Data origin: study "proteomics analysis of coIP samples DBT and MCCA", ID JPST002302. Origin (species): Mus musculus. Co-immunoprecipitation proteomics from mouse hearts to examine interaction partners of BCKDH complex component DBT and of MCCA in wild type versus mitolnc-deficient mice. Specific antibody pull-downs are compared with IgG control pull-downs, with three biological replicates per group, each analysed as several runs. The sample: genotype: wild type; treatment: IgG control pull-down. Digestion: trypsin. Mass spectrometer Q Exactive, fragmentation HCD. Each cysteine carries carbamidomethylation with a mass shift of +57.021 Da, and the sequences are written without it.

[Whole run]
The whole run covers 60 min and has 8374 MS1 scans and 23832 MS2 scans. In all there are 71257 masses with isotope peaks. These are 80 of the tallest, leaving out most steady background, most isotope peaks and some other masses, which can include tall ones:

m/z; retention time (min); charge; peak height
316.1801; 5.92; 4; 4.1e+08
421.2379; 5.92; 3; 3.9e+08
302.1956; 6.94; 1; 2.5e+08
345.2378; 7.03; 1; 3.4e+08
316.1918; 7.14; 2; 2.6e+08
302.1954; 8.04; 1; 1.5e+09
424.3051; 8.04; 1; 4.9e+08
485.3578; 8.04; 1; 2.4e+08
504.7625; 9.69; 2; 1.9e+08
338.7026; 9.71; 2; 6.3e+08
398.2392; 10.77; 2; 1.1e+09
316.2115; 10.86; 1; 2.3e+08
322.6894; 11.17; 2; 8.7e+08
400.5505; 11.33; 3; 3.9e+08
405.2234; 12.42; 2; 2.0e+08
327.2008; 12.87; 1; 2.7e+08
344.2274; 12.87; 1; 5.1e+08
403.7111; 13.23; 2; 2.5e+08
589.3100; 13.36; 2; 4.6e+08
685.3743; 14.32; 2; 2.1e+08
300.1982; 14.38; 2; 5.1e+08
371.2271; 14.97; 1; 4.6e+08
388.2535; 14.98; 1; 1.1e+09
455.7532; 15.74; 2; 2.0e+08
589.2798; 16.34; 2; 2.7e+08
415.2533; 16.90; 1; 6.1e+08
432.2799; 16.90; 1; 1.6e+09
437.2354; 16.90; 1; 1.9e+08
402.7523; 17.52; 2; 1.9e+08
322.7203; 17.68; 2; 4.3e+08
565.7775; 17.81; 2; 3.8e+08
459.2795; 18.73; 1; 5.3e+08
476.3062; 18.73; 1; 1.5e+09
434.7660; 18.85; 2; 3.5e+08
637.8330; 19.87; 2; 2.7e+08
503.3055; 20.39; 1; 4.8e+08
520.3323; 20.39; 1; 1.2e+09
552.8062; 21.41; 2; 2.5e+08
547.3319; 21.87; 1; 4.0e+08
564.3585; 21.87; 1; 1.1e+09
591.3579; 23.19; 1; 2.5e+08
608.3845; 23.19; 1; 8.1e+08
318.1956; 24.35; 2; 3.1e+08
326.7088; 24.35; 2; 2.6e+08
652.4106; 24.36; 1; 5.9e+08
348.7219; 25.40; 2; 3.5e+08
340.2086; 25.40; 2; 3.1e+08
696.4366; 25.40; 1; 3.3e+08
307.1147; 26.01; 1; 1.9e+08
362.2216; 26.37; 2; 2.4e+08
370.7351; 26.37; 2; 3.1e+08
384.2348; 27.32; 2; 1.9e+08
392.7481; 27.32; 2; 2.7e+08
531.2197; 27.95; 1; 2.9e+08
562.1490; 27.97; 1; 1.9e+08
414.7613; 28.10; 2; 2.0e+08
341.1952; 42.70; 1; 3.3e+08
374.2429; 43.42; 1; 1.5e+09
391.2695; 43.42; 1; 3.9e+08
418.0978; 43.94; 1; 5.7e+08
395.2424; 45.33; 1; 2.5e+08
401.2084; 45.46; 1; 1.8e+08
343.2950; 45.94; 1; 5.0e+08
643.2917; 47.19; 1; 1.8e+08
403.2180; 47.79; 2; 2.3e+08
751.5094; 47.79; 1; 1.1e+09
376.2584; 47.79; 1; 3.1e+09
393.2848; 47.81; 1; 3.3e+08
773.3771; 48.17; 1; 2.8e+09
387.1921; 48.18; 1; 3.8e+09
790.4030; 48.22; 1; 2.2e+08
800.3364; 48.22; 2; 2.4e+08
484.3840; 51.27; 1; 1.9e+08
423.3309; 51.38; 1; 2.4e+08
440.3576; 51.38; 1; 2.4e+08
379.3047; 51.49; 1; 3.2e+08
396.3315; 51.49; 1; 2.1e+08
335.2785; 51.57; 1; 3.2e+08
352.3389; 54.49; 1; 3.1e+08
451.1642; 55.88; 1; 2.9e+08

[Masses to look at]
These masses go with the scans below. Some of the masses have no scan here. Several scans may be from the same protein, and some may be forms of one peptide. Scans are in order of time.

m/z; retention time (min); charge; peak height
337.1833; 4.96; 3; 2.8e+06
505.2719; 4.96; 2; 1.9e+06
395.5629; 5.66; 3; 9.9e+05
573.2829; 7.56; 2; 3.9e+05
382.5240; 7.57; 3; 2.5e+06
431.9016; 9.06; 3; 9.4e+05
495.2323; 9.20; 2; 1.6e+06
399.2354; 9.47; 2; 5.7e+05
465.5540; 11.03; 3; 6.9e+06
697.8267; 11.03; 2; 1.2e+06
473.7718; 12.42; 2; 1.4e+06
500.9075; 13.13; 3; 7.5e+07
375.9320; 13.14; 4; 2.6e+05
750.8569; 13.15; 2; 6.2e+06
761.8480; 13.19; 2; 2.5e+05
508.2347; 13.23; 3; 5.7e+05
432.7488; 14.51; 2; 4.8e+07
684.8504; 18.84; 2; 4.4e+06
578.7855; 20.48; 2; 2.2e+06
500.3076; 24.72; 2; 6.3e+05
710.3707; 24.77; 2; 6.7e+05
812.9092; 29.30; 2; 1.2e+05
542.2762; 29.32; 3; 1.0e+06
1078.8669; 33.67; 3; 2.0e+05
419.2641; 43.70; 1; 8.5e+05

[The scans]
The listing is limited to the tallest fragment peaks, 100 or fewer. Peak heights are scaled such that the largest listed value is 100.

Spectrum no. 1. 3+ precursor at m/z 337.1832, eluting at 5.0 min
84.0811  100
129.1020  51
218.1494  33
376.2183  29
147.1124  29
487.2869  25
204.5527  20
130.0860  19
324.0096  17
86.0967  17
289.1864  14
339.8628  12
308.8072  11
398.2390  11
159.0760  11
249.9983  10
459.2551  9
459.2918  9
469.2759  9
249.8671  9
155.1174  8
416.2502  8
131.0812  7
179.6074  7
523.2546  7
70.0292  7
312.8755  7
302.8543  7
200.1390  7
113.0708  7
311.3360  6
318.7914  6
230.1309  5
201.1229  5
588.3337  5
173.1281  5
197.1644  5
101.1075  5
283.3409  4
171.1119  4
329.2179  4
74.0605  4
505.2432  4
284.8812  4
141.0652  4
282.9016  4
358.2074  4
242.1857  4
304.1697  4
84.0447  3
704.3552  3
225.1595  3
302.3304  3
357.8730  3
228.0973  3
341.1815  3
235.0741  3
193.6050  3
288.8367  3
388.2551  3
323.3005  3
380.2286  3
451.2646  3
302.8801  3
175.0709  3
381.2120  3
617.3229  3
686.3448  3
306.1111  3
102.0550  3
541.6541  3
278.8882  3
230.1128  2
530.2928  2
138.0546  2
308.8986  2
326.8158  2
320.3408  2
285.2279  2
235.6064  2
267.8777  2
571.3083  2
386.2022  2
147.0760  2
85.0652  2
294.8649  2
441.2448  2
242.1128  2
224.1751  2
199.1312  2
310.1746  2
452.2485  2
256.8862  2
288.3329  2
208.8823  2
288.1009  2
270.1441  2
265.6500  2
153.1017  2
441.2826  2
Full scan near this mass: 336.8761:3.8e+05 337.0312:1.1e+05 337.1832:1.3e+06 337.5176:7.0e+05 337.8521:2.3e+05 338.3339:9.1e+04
Peak annotations:
147.1124  y1 +K
74.0605  y1 2+
218.1494  y2 +A
289.1864  y3 +A
376.2183  y4 +S
523.2546  y5 +M[+15.9949]
242.1857  b2 +KL
329.2179  b3 +S
416.2502  b4 +S
487.2869  b5 +A
129.1020  y1-H2O
130.0860  y1-NH3
200.1390  y2-H2O
201.1229  y2-NH3
358.2074  y4-H2O
179.6074  y4-H2O 2+
459.2551  y5-CH4SO
505.2432  y5-H2O
530.2928  y6-CH4SO
617.3229  y7-CH4SO
704.3552  y8-CH4SO
224.1751  b2-H2O
225.1595  b2-NH3
398.2390  b4-H2O
469.2759  b5-H2O
101.1075  a1
388.2551  a4
459.2918  a5
230.1128  int SAA
288.1009  int SAM[+15.9949]-H2O
306.1111  int SAM[+15.9949]
84.0811  imm. K-NH3
86.0967  imm. L/I
Interpretation: KLSSAM[+15.9949]SAAK
Confidence: 0.99
Protein: Malate dehydrogenase, cytoplasmic (Mdh1, P14152)

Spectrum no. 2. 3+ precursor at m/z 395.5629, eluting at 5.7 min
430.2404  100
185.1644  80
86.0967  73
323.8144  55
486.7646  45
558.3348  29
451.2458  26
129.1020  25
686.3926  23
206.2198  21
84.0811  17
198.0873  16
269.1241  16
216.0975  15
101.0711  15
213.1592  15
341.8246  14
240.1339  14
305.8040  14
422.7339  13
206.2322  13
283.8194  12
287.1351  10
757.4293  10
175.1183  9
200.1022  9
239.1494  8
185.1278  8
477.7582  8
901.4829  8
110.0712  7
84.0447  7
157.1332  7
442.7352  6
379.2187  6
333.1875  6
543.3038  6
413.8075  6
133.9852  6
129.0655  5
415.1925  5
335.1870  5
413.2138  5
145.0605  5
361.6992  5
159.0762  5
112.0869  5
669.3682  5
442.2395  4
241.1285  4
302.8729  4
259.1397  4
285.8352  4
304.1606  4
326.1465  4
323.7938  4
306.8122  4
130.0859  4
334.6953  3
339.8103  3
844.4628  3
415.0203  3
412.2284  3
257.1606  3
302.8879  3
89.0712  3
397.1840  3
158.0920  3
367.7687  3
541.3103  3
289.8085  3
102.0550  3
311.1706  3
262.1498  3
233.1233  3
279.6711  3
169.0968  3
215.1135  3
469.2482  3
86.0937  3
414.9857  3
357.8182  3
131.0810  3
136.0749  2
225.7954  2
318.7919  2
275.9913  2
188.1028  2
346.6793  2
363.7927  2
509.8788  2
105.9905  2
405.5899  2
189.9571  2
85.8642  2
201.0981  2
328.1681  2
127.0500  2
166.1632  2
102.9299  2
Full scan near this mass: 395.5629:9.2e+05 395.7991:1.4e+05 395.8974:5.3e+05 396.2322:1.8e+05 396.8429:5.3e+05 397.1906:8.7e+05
Peak annotations:
175.1183  y1 +R
262.1498  y2 +S
333.1875  y3 +A
430.2404  y4 +P
558.3348  y5 +K
279.6711  y5 2+
686.3926  y6 +Q
757.4293  y7 +A
379.2187  y7 2+
844.4628  y8 +S
422.7339  y8 2+
901.4829  y9 +G
451.2458  y9 2+
486.7646  y10 2+ +A
543.3038  y11 2+ +L
213.1592  b2 +VL
158.0920  y1-NH3
412.2284  y4-H2O
413.2138  y4-NH3
541.3103  y5-NH3
669.3682  y6-NH3
334.6953  y6-H2O 2+
335.1870  y6-NH3 2+
442.2395  y9-H2O 2+
442.7352  y9-NH3 2+
477.7582  y10-H2O 2+
185.1644  a2
127.0500  int GS-H2O
129.0655  int AG
131.0810  int SA-CO
145.0605  int GS
157.1332  int LA-CO
159.0762  int SA
169.0968  int PA
185.1278  int LA
198.0873  int AGS-H2O
200.1022  int AQ
216.0975  int AGS
257.1606  int QK
269.1241  int SAQ-H2O
287.1351  int SAQ
84.0447  imm. Q-NH3
84.0811  imm. K-NH3
86.0967  imm. L/I
101.0711  imm. Q
112.0869  imm. R-NH3
Interpretation: VLAGSAQKPASR
Confidence: 0.99
Protein: Pyruvate dehydrogenase E1 component subunit alpha, somatic form, mitochondrial (Pdha1, P35486)

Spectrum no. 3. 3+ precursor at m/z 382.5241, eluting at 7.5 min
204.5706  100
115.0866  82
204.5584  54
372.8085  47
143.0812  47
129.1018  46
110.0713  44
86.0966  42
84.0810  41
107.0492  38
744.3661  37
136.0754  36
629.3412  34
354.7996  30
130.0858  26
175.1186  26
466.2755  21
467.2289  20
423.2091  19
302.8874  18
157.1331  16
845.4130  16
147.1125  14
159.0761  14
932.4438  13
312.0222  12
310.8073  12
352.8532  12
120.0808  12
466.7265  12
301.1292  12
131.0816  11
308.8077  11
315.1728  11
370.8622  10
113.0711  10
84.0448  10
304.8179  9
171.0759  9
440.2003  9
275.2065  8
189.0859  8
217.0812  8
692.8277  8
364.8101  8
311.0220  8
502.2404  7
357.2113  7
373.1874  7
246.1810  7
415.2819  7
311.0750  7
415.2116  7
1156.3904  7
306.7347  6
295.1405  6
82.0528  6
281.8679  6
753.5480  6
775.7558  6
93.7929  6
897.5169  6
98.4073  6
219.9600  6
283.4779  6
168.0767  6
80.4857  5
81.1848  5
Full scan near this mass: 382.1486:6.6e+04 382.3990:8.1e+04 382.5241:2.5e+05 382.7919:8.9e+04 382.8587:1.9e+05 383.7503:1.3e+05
Peak annotations:
175.1186  y1 +R
466.2755  y3 +YK
629.3412  y4 +Y
315.1728  y4 2+
744.3661  y5 +D
845.4130  y6 +T
423.2091  y6 2+
932.4438  y7 +S
466.7265  y7 2+
502.2404  y8 2+ +A
143.0812  b2 +AA
115.0866  a2
84.0810  imm. K-NH3
136.0754  imm. Y
Interpretation: AAASTDYYKR
Confidence: 0.99
Protein: Pyruvate dehydrogenase E1 component subunit alpha, somatic form, mitochondrial (Pdha1, P35486)

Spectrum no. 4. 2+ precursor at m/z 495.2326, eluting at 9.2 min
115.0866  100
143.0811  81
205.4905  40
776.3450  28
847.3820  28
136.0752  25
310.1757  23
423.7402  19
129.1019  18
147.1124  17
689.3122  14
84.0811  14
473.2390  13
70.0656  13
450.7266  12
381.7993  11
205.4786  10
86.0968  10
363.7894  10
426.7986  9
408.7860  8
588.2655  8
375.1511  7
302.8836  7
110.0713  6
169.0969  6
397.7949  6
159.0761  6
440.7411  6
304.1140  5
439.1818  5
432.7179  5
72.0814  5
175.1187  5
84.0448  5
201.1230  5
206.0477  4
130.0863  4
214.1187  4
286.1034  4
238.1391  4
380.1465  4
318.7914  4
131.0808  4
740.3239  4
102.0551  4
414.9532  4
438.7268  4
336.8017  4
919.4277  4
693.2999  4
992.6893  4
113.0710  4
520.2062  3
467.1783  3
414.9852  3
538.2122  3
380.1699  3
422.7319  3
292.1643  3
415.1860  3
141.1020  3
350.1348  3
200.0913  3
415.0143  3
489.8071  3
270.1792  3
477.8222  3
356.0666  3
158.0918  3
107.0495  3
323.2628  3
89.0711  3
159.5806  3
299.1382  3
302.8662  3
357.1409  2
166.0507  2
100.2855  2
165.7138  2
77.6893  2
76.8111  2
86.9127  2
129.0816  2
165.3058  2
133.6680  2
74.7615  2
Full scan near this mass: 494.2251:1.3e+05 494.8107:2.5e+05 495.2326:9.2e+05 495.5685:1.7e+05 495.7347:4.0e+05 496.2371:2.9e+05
Against scan 3, this peptide measures about 156.10 Da lighter. Recurring here: scan 3's b2. Moved by the same mass: scan 3's y3 to 310.1757 (y2 here), y4 to 473.2390 (y3 here), y5 to 588.2655 (y4 here), y6 to 689.3122 (y5 here), y7 to 776.3450 (y6 here).
Peak annotations:
147.1124  y1 +K
310.1757  y2 +Y
473.2390  y3 +Y
588.2655  y4 +D
689.3122  y5 +T
776.3450  y6 +S
847.3820  y7 +A
143.0811  b2 +AA
214.1187  b3 +A
129.1019  y1-H2O
130.0863  y1-NH3
292.1643  y2-H2O
415.1860  y7-H2O 2+
115.0866  a2
131.0808  int AS-CO
159.0761  int AS
286.1034  int STD-H2O
304.1140  int STD
375.1511  int ASTD
380.1465  int TDY
467.1783  int STDY
84.0811  imm. K-NH3
136.0752  imm. Y
Interpretation: AAASTDYYK
Confidence: 0.99
Protein: Pyruvate dehydrogenase E1 component subunit alpha, somatic form, mitochondrial (Pdha1, P35486)

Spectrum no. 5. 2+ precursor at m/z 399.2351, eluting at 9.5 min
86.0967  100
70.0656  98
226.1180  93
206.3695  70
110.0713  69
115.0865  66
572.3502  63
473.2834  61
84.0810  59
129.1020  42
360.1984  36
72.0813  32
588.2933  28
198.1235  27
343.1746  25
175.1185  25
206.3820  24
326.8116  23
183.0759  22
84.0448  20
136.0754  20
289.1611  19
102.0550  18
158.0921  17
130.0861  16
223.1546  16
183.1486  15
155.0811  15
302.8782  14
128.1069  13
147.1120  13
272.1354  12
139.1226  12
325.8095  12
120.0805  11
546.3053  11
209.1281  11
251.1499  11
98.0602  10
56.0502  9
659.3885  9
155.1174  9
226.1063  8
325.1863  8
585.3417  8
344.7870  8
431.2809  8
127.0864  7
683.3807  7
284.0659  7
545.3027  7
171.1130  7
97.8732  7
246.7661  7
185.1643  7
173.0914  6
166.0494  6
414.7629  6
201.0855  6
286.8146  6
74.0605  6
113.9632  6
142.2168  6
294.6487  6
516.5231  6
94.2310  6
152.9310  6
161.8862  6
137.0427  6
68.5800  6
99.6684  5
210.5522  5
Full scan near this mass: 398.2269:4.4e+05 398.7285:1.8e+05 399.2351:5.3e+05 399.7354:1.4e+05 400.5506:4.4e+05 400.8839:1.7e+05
Peak annotations:
175.1185  y1 +R
289.1611  y3 +GG
360.1984  y4 +A
473.2834  y5 +L
572.3502  y6 +V
98.0602  b1 +[+26.0157]-A
226.1180  b2 +Q
325.1863  b3 +V
158.0921  y1-NH3
272.1354  y3-NH3
343.1746  y4-NH3
683.3807  y7-NH3
70.0656  a1
198.1235  a2
72.0813  imm. V
84.0448  imm. Q-NH3
86.0967  imm. L/I
Interpretation: [+26.0157]-AQVLAGGR
Confidence: 0.90
Protein: Succinate--CoA ligase [ADP-forming] subunit beta, mitochondrial (Sucla2, Q9Z2I9)

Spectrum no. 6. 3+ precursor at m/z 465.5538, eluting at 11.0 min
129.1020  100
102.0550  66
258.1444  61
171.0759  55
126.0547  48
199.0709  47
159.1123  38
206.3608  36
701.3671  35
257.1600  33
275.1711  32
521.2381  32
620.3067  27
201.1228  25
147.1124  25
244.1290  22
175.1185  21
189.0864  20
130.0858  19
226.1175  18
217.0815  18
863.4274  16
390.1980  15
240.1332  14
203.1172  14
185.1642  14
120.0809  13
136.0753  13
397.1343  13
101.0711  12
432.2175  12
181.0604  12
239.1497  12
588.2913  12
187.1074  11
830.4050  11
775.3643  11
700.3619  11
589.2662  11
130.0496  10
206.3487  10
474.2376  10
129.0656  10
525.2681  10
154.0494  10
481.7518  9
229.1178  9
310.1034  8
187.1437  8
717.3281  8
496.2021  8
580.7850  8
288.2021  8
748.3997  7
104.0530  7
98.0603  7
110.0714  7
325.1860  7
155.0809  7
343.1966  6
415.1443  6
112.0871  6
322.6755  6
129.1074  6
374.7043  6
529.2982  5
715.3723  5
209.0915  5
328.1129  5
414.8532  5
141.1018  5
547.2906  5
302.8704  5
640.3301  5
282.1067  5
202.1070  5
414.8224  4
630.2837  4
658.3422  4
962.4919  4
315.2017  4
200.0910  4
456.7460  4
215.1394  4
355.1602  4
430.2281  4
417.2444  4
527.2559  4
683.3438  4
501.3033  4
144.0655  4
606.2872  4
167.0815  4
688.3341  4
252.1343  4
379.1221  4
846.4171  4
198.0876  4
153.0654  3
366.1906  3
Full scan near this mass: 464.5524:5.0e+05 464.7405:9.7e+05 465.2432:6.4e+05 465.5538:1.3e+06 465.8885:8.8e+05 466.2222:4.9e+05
Peak annotations:
147.1124  y1 +K
275.1711  y2 +Q
390.1980  y3 +D
521.2381  y4 +M
620.3067  y5 +V
748.3997  y6 +K
374.7043  y6 2+
863.4274  y7 +D
432.2175  y7 2+
962.4919  y8 +V
481.7518  y8 2+
525.2681  y9 2+ +S
217.0815  b2 +ES
129.1020  y1-H2O
130.0858  y1-NH3
257.1600  y2-H2O
258.1444  y2-NH3
366.1906  y6-NH3 2+
580.7850  y10-H2O 2+
199.0709  b2-H2O
328.1129  b3-H2O
415.1443  b4-H2O
102.0550  a1
189.0864  a2
343.1966  int VDK
430.2281  int SVDK
474.2376  int DKVM
101.0711  imm. Q
104.0530  imm. M
Interpretation: ESESVDKVMDQK
Confidence: 0.99
Protein: Heterogeneous nuclear ribonucleoprotein D0 (Hnrnpd, Q60668)

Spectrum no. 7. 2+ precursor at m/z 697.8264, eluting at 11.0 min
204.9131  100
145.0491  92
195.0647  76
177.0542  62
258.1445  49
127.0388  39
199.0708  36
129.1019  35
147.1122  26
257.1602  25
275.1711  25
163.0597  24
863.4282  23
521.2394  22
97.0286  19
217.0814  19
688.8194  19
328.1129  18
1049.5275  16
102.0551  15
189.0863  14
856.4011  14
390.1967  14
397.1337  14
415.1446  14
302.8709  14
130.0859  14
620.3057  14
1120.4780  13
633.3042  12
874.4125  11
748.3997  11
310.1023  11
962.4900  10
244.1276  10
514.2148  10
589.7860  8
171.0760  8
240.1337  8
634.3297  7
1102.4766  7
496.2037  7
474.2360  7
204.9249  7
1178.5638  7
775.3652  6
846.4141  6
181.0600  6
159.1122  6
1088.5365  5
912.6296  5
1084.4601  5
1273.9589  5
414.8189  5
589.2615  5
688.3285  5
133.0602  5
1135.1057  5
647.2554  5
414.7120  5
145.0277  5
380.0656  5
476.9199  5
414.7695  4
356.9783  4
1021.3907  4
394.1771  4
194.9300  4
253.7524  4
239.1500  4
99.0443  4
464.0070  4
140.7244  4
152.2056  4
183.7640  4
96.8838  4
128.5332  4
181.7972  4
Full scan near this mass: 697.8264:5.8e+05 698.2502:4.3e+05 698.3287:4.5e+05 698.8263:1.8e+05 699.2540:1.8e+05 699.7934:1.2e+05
Same neutral mass as scan 6, at another charge and at about the same time. Recurring here: that scan's y1, y2, y3, y4, y5, y6, y7 and y8.
Peak annotations:
147.1122  y1 +K
275.1711  y2 +Q
390.1967  y3 +D
521.2394  y4 +M
620.3057  y5 +V
748.3997  y6 +K
863.4282  y7 +D
962.4900  y8 +V
1049.5275  y9 +S
1178.5638  y10 +E
589.7860  y10 2+
633.3042  y11 2+ +S
217.0814  b2 +ES
647.2554  b6
874.4125  b8 +KV
1120.4780  b10 +MD
129.1019  y1-H2O
130.0859  y1-NH3
257.1602  y2-H2O
258.1445  y2-NH3
199.0708  b2-H2O
328.1129  b3-H2O
415.1446  b4-H2O
514.2148  b5-H2O
856.4011  b8-H2O
1102.4766  b10-H2O
102.0551  a1
189.0863  a2
846.4141  a8
688.8194  parent-H2O 2+
474.2360  int DKVM
Interpretation: ESESVDKVMDQK
Confidence: 0.99
Protein: Heterogeneous nuclear ribonucleoprotein D0 (Hnrnpd, Q60668)

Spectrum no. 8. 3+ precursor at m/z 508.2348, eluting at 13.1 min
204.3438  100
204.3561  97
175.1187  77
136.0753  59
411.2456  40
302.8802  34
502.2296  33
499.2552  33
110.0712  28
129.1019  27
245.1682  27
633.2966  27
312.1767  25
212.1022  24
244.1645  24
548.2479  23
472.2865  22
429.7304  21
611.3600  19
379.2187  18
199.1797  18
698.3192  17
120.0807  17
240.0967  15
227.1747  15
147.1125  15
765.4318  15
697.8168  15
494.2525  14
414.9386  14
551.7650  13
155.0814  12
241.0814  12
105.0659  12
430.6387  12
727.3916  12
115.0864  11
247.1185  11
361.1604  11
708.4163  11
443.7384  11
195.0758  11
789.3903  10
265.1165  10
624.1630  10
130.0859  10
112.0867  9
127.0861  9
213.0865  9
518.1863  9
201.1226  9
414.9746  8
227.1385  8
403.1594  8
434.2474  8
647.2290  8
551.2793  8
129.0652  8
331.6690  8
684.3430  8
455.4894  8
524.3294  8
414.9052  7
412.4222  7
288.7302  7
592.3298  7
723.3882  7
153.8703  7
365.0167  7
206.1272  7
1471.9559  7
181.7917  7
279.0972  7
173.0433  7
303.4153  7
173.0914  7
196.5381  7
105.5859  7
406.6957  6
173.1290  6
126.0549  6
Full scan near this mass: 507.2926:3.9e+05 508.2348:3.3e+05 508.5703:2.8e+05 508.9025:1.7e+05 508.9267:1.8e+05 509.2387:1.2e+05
Peak annotations:
175.1187  y1 +R
312.1767  y2 +H
411.2456  y3 +V
206.1272  y3 2+
524.3294  y4 +I
611.3600  y5 +S
708.4163  y6 +P
765.4318  y7 +G
494.2525  y9 2+ +E[+21.9819]A
551.7650  y10 2+ +D
633.2966  y11 2+ +Y
697.8168  y12 2+ +E
240.0967  b2-H2O
241.0814  b2-NH3
403.1594  b3-H2O
518.1863  b4-H2O
502.2296  parent-H2O 3+
110.0712  imm. H
112.0867  imm. R-NH3
136.0753  imm. Y
698.3192  y12 2+ isotope
Interpretation: QEYDEAGPSIVHR with a sodium ion in place of a proton (+21.982 Da) (unlocalised)
Confidence: 0.90
Protein: Actin, alpha cardiac muscle 1 (Actc1, P68033) (or a close relative)

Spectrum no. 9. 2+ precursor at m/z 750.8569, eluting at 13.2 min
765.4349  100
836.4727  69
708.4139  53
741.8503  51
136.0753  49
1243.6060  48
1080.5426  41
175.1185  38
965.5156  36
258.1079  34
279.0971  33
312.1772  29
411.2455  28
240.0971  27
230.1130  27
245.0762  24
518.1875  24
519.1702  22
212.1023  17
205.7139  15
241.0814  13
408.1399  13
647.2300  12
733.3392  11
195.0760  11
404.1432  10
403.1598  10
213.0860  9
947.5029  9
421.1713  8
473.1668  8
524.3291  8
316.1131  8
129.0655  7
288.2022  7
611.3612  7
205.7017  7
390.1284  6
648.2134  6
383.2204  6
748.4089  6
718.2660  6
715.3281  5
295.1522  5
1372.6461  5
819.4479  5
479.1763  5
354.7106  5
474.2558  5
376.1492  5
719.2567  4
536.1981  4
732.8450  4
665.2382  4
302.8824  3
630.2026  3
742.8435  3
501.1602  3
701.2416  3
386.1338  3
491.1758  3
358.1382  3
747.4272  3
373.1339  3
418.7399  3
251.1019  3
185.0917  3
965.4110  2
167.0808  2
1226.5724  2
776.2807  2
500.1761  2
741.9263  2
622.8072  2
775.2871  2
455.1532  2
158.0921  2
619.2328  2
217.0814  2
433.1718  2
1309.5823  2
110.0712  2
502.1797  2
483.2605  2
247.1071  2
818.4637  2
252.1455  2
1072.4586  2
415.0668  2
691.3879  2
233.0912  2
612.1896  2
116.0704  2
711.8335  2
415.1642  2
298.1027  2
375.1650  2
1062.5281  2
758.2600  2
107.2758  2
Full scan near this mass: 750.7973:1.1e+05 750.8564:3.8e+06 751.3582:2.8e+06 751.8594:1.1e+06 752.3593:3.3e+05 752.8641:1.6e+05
Relative to scan 8, this peptide measures about 21.98 Da lighter. The peaks in common include scan 8's y1, y2, y3, y4, y5, y6 and y7. Moved by the same mass, divided by the ion's charge: scan 8's y9 2+ to 483.2605.
Peak annotations:
175.1185  y1 +R
312.1772  y2 +H
411.2455  y3 +V
524.3291  y4 +I
611.3612  y5 +S
708.4139  y6 +P
354.7106  y6 2+
765.4349  y7 +G
383.2204  y7 2+
836.4727  y8 +A
418.7399  y8 2+
965.5156  y9 +E
483.2605  y9 2+
1080.5426  y10 +D
1243.6060  y11 +Y
1372.6461  y12 +E
258.1079  b2 +QE
421.1713  b3 +Y
536.1981  b4 +D
665.2382  b5 +E
158.0921  y1-NH3
295.1522  y2-NH3
691.3879  y6-NH3
747.4272  y7-H2O
748.4089  y7-NH3
818.4637  y8-H2O
819.4479  y8-NH3
947.5029  y9-H2O
474.2558  y9-H2O 2+
1062.5281  y10-H2O
1226.5724  y11-NH3
240.0971  b2-H2O
241.0814  b2-NH3
403.1598  b3-H2O
404.1432  b3-NH3
518.1875  b4-H2O
519.1702  b4-NH3
647.2300  b5-H2O
648.2134  b5-NH3
718.2660  b6-H2O
719.2567  b6-NH3
775.2871  b7-H2O
1072.4586  b10-H2O
230.1130  a2
741.8503  parent-H2O 2+
129.0655  int AG
167.0808  int PS-H2O
185.0917  int PS
217.0814  int DE-CO
245.0762  int DE
251.1019  int YD-CO
279.0971  int YD
298.1027  int DEA-H2O
316.1131  int DEA
373.1339  int DEAG
390.1284  int EYD-H2O
408.1399  int EYD
479.1763  int YDEA
110.0712  imm. H
136.0753  imm. Y
Interpretation: QEYDEAGPSIVHR
Confidence: 0.99
Protein: Actin, alpha cardiac muscle 1 (Actc1, P68033) (or a close relative)

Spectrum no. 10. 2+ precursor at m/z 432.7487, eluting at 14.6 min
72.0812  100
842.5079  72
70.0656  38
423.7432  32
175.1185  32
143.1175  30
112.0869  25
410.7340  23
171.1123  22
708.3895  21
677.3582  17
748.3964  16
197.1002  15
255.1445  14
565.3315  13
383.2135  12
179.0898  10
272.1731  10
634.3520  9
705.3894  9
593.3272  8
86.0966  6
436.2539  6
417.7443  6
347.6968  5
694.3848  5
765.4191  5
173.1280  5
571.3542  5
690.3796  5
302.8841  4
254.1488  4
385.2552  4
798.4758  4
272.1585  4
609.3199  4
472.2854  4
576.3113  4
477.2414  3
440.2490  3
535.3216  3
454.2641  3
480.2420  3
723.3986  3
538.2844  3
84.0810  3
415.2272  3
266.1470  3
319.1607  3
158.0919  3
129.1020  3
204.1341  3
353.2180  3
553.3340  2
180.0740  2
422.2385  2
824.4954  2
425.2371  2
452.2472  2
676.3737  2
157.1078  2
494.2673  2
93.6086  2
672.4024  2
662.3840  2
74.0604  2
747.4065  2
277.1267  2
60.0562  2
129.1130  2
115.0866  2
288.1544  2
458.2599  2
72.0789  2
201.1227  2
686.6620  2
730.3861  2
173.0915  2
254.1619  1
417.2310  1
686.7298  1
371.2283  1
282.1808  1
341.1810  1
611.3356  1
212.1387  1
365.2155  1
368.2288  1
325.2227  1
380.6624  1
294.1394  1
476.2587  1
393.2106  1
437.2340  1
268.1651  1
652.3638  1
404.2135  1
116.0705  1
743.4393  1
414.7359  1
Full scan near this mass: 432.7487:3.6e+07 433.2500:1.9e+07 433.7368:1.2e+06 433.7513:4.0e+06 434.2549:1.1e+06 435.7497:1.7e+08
Peak annotations:
175.1185  y1 +R
272.1731  y2 +P
385.2552  y3 +L
472.2854  y4 +S
393.2106  b3 +LKE[+21.9819]
480.2420  b4 +S
593.3272  b5 +L
690.3796  b6 +P
157.1078  y1-H2O
158.0919  y1-NH3
254.1619  y2-H2O
255.1445  y2-NH3
368.2288  y3-NH3
365.2155  a3
452.2472  a4
565.3315  a5
662.3840  a6
423.7432  parent-H2O 2+
70.0656  imm. P
84.0810  imm. K-NH3
86.0966  imm. L/I
112.0869  imm. R-NH3
129.1130  imm. R
Interpretation: LKESLPR with a sodium ion in place of a proton (+21.982 Da) (unlocalised)
Confidence: 0.30
Protein: Translation factor Guf1, mitochondrial (Guf1, Q8C3X4), if the peptide is right

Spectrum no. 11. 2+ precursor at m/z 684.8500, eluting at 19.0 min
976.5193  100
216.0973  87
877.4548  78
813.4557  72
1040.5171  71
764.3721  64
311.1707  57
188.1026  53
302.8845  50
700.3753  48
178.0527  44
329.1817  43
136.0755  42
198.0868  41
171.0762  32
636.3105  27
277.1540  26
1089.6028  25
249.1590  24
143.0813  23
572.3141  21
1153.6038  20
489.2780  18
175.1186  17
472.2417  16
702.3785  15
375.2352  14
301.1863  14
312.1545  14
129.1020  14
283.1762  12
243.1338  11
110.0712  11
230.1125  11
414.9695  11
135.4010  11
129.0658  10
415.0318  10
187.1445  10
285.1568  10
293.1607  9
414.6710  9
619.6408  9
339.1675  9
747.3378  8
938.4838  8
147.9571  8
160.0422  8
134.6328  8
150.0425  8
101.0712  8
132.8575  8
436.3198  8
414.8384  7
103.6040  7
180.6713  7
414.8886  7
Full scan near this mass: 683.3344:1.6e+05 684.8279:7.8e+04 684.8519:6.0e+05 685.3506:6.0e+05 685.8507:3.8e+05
Peak annotations:
175.1186  y1 +R
877.4548  y7
1040.5171  y8 +Y
1153.6038  y9 +L
216.0973  b2 +NT
329.1817  b3 +L
813.4557  y7-CH4SO
976.5193  y8-CH4SO
1089.6028  y9-CH4SO
198.0868  b2-H2O
311.1707  b3-H2O
312.1545  b3-NH3
188.1026  a2
301.1863  a3
101.0712  imm. Q
136.0755  imm. Y
Interpretation: NTLYP[+15.9949]QM[+15.9949]SKVR
Confidence: 0.35
Protein: IgM heavy chain VDJ region (Ighv4-2, X5J5L7), if the peptide is right

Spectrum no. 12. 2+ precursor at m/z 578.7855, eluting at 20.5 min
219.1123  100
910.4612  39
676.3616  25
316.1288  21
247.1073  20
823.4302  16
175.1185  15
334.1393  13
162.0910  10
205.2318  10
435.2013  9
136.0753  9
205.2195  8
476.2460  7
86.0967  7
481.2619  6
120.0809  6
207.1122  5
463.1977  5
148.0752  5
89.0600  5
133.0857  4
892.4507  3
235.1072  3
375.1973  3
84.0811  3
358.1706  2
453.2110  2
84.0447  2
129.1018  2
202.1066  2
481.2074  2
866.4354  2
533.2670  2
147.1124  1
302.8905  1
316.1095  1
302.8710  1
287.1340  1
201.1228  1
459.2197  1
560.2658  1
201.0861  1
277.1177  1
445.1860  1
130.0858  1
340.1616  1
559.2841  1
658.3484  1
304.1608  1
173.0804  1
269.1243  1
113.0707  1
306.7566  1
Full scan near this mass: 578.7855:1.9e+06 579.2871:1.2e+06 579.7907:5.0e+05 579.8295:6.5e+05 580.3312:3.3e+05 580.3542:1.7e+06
Peak annotations:
175.1185  y1 +R
304.1608  y2 +E
375.1973  y3 +A
476.2460  y4 +T
676.3616  y6 +VT
823.4302  y7 +F
910.4612  y8 +S
84.0447  b1 +[+26.0157]-G
247.1073  b2 +Y
334.1393  b3 +S
481.2074  b4 +F
287.1340  y2-NH3
358.1706  y3-NH3
459.2197  y4-NH3
559.2841  y5-H2O
560.2658  y5-NH3
658.3484  y6-H2O
892.4507  y8-H2O
316.1288  b3-H2O
463.1977  b4-H2O
219.1123  a2
453.2110  a4
201.0861  int AE
201.1228  int VT
207.1122  int SF-CO
235.1072  int SF
120.0809  imm. F
136.0753  imm. Y
Interpretation: [+26.0157]-GYSFVTTAER
Confidence: 0.85
Protein: Actin, alpha cardiac muscle 1 (Actc1, P68033) (or a close relative)

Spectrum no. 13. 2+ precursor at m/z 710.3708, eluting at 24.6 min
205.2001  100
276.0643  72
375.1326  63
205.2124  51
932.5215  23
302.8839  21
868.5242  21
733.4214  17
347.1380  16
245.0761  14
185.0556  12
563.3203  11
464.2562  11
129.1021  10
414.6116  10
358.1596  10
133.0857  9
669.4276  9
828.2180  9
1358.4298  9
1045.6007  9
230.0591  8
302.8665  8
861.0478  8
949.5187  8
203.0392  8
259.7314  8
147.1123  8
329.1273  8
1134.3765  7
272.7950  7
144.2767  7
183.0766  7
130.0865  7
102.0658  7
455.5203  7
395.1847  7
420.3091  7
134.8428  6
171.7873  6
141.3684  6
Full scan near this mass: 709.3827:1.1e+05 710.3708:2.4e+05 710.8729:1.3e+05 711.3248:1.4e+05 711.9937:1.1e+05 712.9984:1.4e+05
Peak annotations:
147.1123  y1 +K
464.2562  y4 +M[+15.9949]AV
563.3203  y5 +V
733.4214  y7 +GI
932.5215  y9 +AQ
1045.6007  y10 +I
276.0643  b2 +CD
375.1326  b3 +V
129.1021  y1-H2O
130.0865  y1-NH3
669.4276  y7-CH4SO
868.5242  y9-CH4SO
347.1380  a3
Interpretation: CDVIAQGIVM[+15.9949]AVK
Confidence: 0.99
Protein: Succinate--CoA ligase [ADP-forming] subunit beta, mitochondrial (Sucla2, Q9Z2I9)

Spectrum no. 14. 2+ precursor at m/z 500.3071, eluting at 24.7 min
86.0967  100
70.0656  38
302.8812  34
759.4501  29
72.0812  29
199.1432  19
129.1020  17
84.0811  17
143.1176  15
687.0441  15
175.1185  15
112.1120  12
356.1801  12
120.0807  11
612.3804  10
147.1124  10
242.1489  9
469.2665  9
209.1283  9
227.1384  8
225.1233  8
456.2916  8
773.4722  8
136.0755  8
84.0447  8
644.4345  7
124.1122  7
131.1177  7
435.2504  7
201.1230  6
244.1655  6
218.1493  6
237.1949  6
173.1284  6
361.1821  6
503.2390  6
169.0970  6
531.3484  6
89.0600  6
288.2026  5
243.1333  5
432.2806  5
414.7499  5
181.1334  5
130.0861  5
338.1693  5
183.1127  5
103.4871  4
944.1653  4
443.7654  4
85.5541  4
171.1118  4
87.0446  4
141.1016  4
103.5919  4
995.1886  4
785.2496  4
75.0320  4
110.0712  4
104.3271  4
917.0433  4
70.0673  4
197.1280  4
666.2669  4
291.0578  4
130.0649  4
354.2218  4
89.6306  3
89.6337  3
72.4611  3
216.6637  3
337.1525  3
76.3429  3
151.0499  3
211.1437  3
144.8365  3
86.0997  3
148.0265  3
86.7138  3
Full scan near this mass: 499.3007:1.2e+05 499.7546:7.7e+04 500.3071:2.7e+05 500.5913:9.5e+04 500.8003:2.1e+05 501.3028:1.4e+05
Peak annotations:
147.1124  y1 +K
218.1493  y2 +A
432.2806  y4 +TL
531.3484  y5 +V
644.4345  y6 +I
773.4722  y7 +E
227.1384  b2 +[+26.0157]-LS
356.1801  b3 +E
469.2665  b4 +I
129.1020  y1-H2O
130.0861  y1-NH3
201.1230  y2-NH3
209.1283  b2-H2O
338.1693  b3-H2O
112.1120  a1
199.1432  a2
72.0812  imm. V
84.0447  imm. E-H2O
84.0811  imm. K-NH3
86.0967  imm. L/I
Interpretation: [+26.0157]-LSEIVTLAK
Confidence: 0.85
Protein: Succinate--CoA ligase [ADP-forming] subunit beta, mitochondrial (Sucla2, Q9Z2I9)

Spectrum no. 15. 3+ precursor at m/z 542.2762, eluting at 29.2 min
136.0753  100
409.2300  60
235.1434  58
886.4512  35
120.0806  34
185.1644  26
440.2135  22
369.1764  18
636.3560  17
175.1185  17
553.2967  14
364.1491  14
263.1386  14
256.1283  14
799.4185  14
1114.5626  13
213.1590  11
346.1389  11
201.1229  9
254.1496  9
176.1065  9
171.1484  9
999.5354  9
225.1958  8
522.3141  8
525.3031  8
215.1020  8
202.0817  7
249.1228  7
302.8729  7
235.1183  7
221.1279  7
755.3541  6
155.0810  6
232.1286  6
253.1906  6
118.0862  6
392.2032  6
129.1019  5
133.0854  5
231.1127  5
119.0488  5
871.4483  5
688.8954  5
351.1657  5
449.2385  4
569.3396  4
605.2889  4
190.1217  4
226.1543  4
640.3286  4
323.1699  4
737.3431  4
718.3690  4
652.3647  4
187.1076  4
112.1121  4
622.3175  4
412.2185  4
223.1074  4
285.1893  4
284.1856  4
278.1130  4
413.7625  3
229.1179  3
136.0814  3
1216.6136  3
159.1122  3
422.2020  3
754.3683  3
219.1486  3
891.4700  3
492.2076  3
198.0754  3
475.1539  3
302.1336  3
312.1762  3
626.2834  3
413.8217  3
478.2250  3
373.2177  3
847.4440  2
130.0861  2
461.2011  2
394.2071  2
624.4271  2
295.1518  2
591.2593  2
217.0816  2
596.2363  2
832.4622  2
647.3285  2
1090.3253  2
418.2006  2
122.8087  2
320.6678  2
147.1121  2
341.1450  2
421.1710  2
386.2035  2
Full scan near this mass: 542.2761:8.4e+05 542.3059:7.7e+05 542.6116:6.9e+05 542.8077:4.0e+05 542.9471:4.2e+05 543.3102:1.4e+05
Peak annotations:
175.1185  y1 +R
312.1762  y2 +H
409.2300  y3 +P
522.3141  y4 +I
636.3560  y5 +N
799.4185  y6 +Y
886.4512  y7 +S
999.5354  y8 +I
1114.5626  y9 +D
263.1386  b2 +YV
626.2834  b5 +FTD
295.1518  y2-NH3
235.1434  a2
201.1229  int IS
217.0816  int TD
221.1279  int FT-CO
229.1179  int DI
231.1127  int FT-H2O
235.1183  int PH
249.1228  int FT
278.1130  int YN
346.1389  int FTD-H2O
364.1491  int FTD
478.2250  int ISYN
120.0806  imm. F
136.0753  imm. Y
Interpretation: YVFTDISYNIPHR
Confidence: 0.99
Protein: Small ribosomal subunit protein mS22 (Mrps22, Q9CXW2)

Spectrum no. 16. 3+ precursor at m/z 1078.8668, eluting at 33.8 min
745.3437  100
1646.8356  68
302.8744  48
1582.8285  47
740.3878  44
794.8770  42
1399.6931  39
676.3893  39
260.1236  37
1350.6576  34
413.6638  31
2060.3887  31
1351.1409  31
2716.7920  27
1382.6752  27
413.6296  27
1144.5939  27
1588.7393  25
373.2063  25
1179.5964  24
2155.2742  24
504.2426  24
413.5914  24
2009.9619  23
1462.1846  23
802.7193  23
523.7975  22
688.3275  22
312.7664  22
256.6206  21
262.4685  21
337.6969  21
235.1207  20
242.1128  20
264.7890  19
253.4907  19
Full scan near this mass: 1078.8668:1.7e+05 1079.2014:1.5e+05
Peak annotations:
740.3878  y6
1144.5939  y10
1646.8356  y14
260.1236  b3 +TTG
373.2063  b4 +I
688.3275  b14 2+
745.3437  b15 2+ +N
1588.7393  b16 +V
794.8770  b16 2+
676.3893  y6-CH4SO
1582.8285  y14-CH4SO
242.1128  b3-H2O
Interpretation: TTGIVLDSGDGVTHNVPIYEGYALPHAIM[+15.9949]R with a sodium ion in place of a proton (+21.982 Da) (unlocalised)
Confidence: 0.35
Protein: Actin, alpha cardiac muscle 1 (Actc1, P68033) (or a close relative), if the peptide is right

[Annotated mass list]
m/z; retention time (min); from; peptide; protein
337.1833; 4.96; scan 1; KLSSAM[+15.9949]SAAK; Mdh1
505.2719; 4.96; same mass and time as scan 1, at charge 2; KLSSAM[+15.9949]SAAK; Mdh1
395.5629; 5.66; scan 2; VLAGSAQKPASR; Pdha1
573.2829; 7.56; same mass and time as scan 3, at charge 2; AAASTDYYKR; Pdha1
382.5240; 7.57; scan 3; AAASTDYYKR; Pdha1
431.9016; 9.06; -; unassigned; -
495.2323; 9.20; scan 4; AAASTDYYK; Pdha1
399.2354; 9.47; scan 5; [+26.0157]-AQVLAGGR; Sucla2
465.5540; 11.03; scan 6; ESESVDKVMDQK; Hnrnpd
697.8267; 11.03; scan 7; ESESVDKVMDQK; Hnrnpd
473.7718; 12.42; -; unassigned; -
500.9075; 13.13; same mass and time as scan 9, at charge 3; QEYDEAGPSIVHR; Actc1 (or a close relative)
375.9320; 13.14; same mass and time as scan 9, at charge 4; QEYDEAGPSIVHR; Actc1 (or a close relative)
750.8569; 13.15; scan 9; QEYDEAGPSIVHR; Actc1 (or a close relative)
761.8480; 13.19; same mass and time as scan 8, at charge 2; QEYDEAGPSIVHR with a sodium ion in place of a proton (+21.982 Da); the site is not settled; Actc1 (or a close relative)
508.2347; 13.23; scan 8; QEYDEAGPSIVHR with a sodium ion in place of a proton (+21.982 Da); the site is not settled; Actc1 (or a close relative)
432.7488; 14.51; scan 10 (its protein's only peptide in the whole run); LKESLPR with a sodium ion in place of a proton (+21.982 Da) (unlocalised) (only a guess); Guf1, if the peptide is right (rests on one peptide)
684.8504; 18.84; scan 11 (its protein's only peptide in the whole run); NTLYP[+15.9949]QM[+15.9949]SKVR (only a guess); Ighv4-2, if the peptide is right (rests on one peptide)
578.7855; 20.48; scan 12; [+26.0157]-GYSFVTTAER; Actc1 (or a close relative)
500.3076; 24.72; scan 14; [+26.0157]-LSEIVTLAK; Sucla2
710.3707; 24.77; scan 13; CDVIAQGIVM[+15.9949]AVK; Sucla2
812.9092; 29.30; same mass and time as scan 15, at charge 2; YVFTDISYNIPHR; Mrps22
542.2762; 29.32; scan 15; YVFTDISYNIPHR; Mrps22
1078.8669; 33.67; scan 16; TTGIVLDSGDGVTHNVPIYEGYALPHAIM[+15.9949]R + a sodium ion in place of a proton (+21.982 Da) (site open) (only a guess); Actc1 (or a close relative), if the peptide is right
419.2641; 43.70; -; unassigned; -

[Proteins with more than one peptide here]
- Scans 2, 3 and 4: 3 peptides of Pyruvate dehydrogenase E1 component subunit alpha, somatic form, mitochondrial (Pdha1, P35486). These scans cover residues 11-22 and 236-245 of its 390 residues.
- Scans 5, 13 and 14: 3 peptides of Succinate--CoA ligase [ADP-forming] subunit beta, mitochondrial (Sucla2, Q9Z2I9). These scans cover residues 99-106, 384-396 and 443-451 of its 463 residues.
- Scans 8, 9 and 12: 2 peptides of Actin, alpha cardiac muscle 1 (Actc1, P68033). These scans cover residues 199-208 and 362-374 of its 377 residues. Each could also come from a close relative. Scan 16 may belong here too.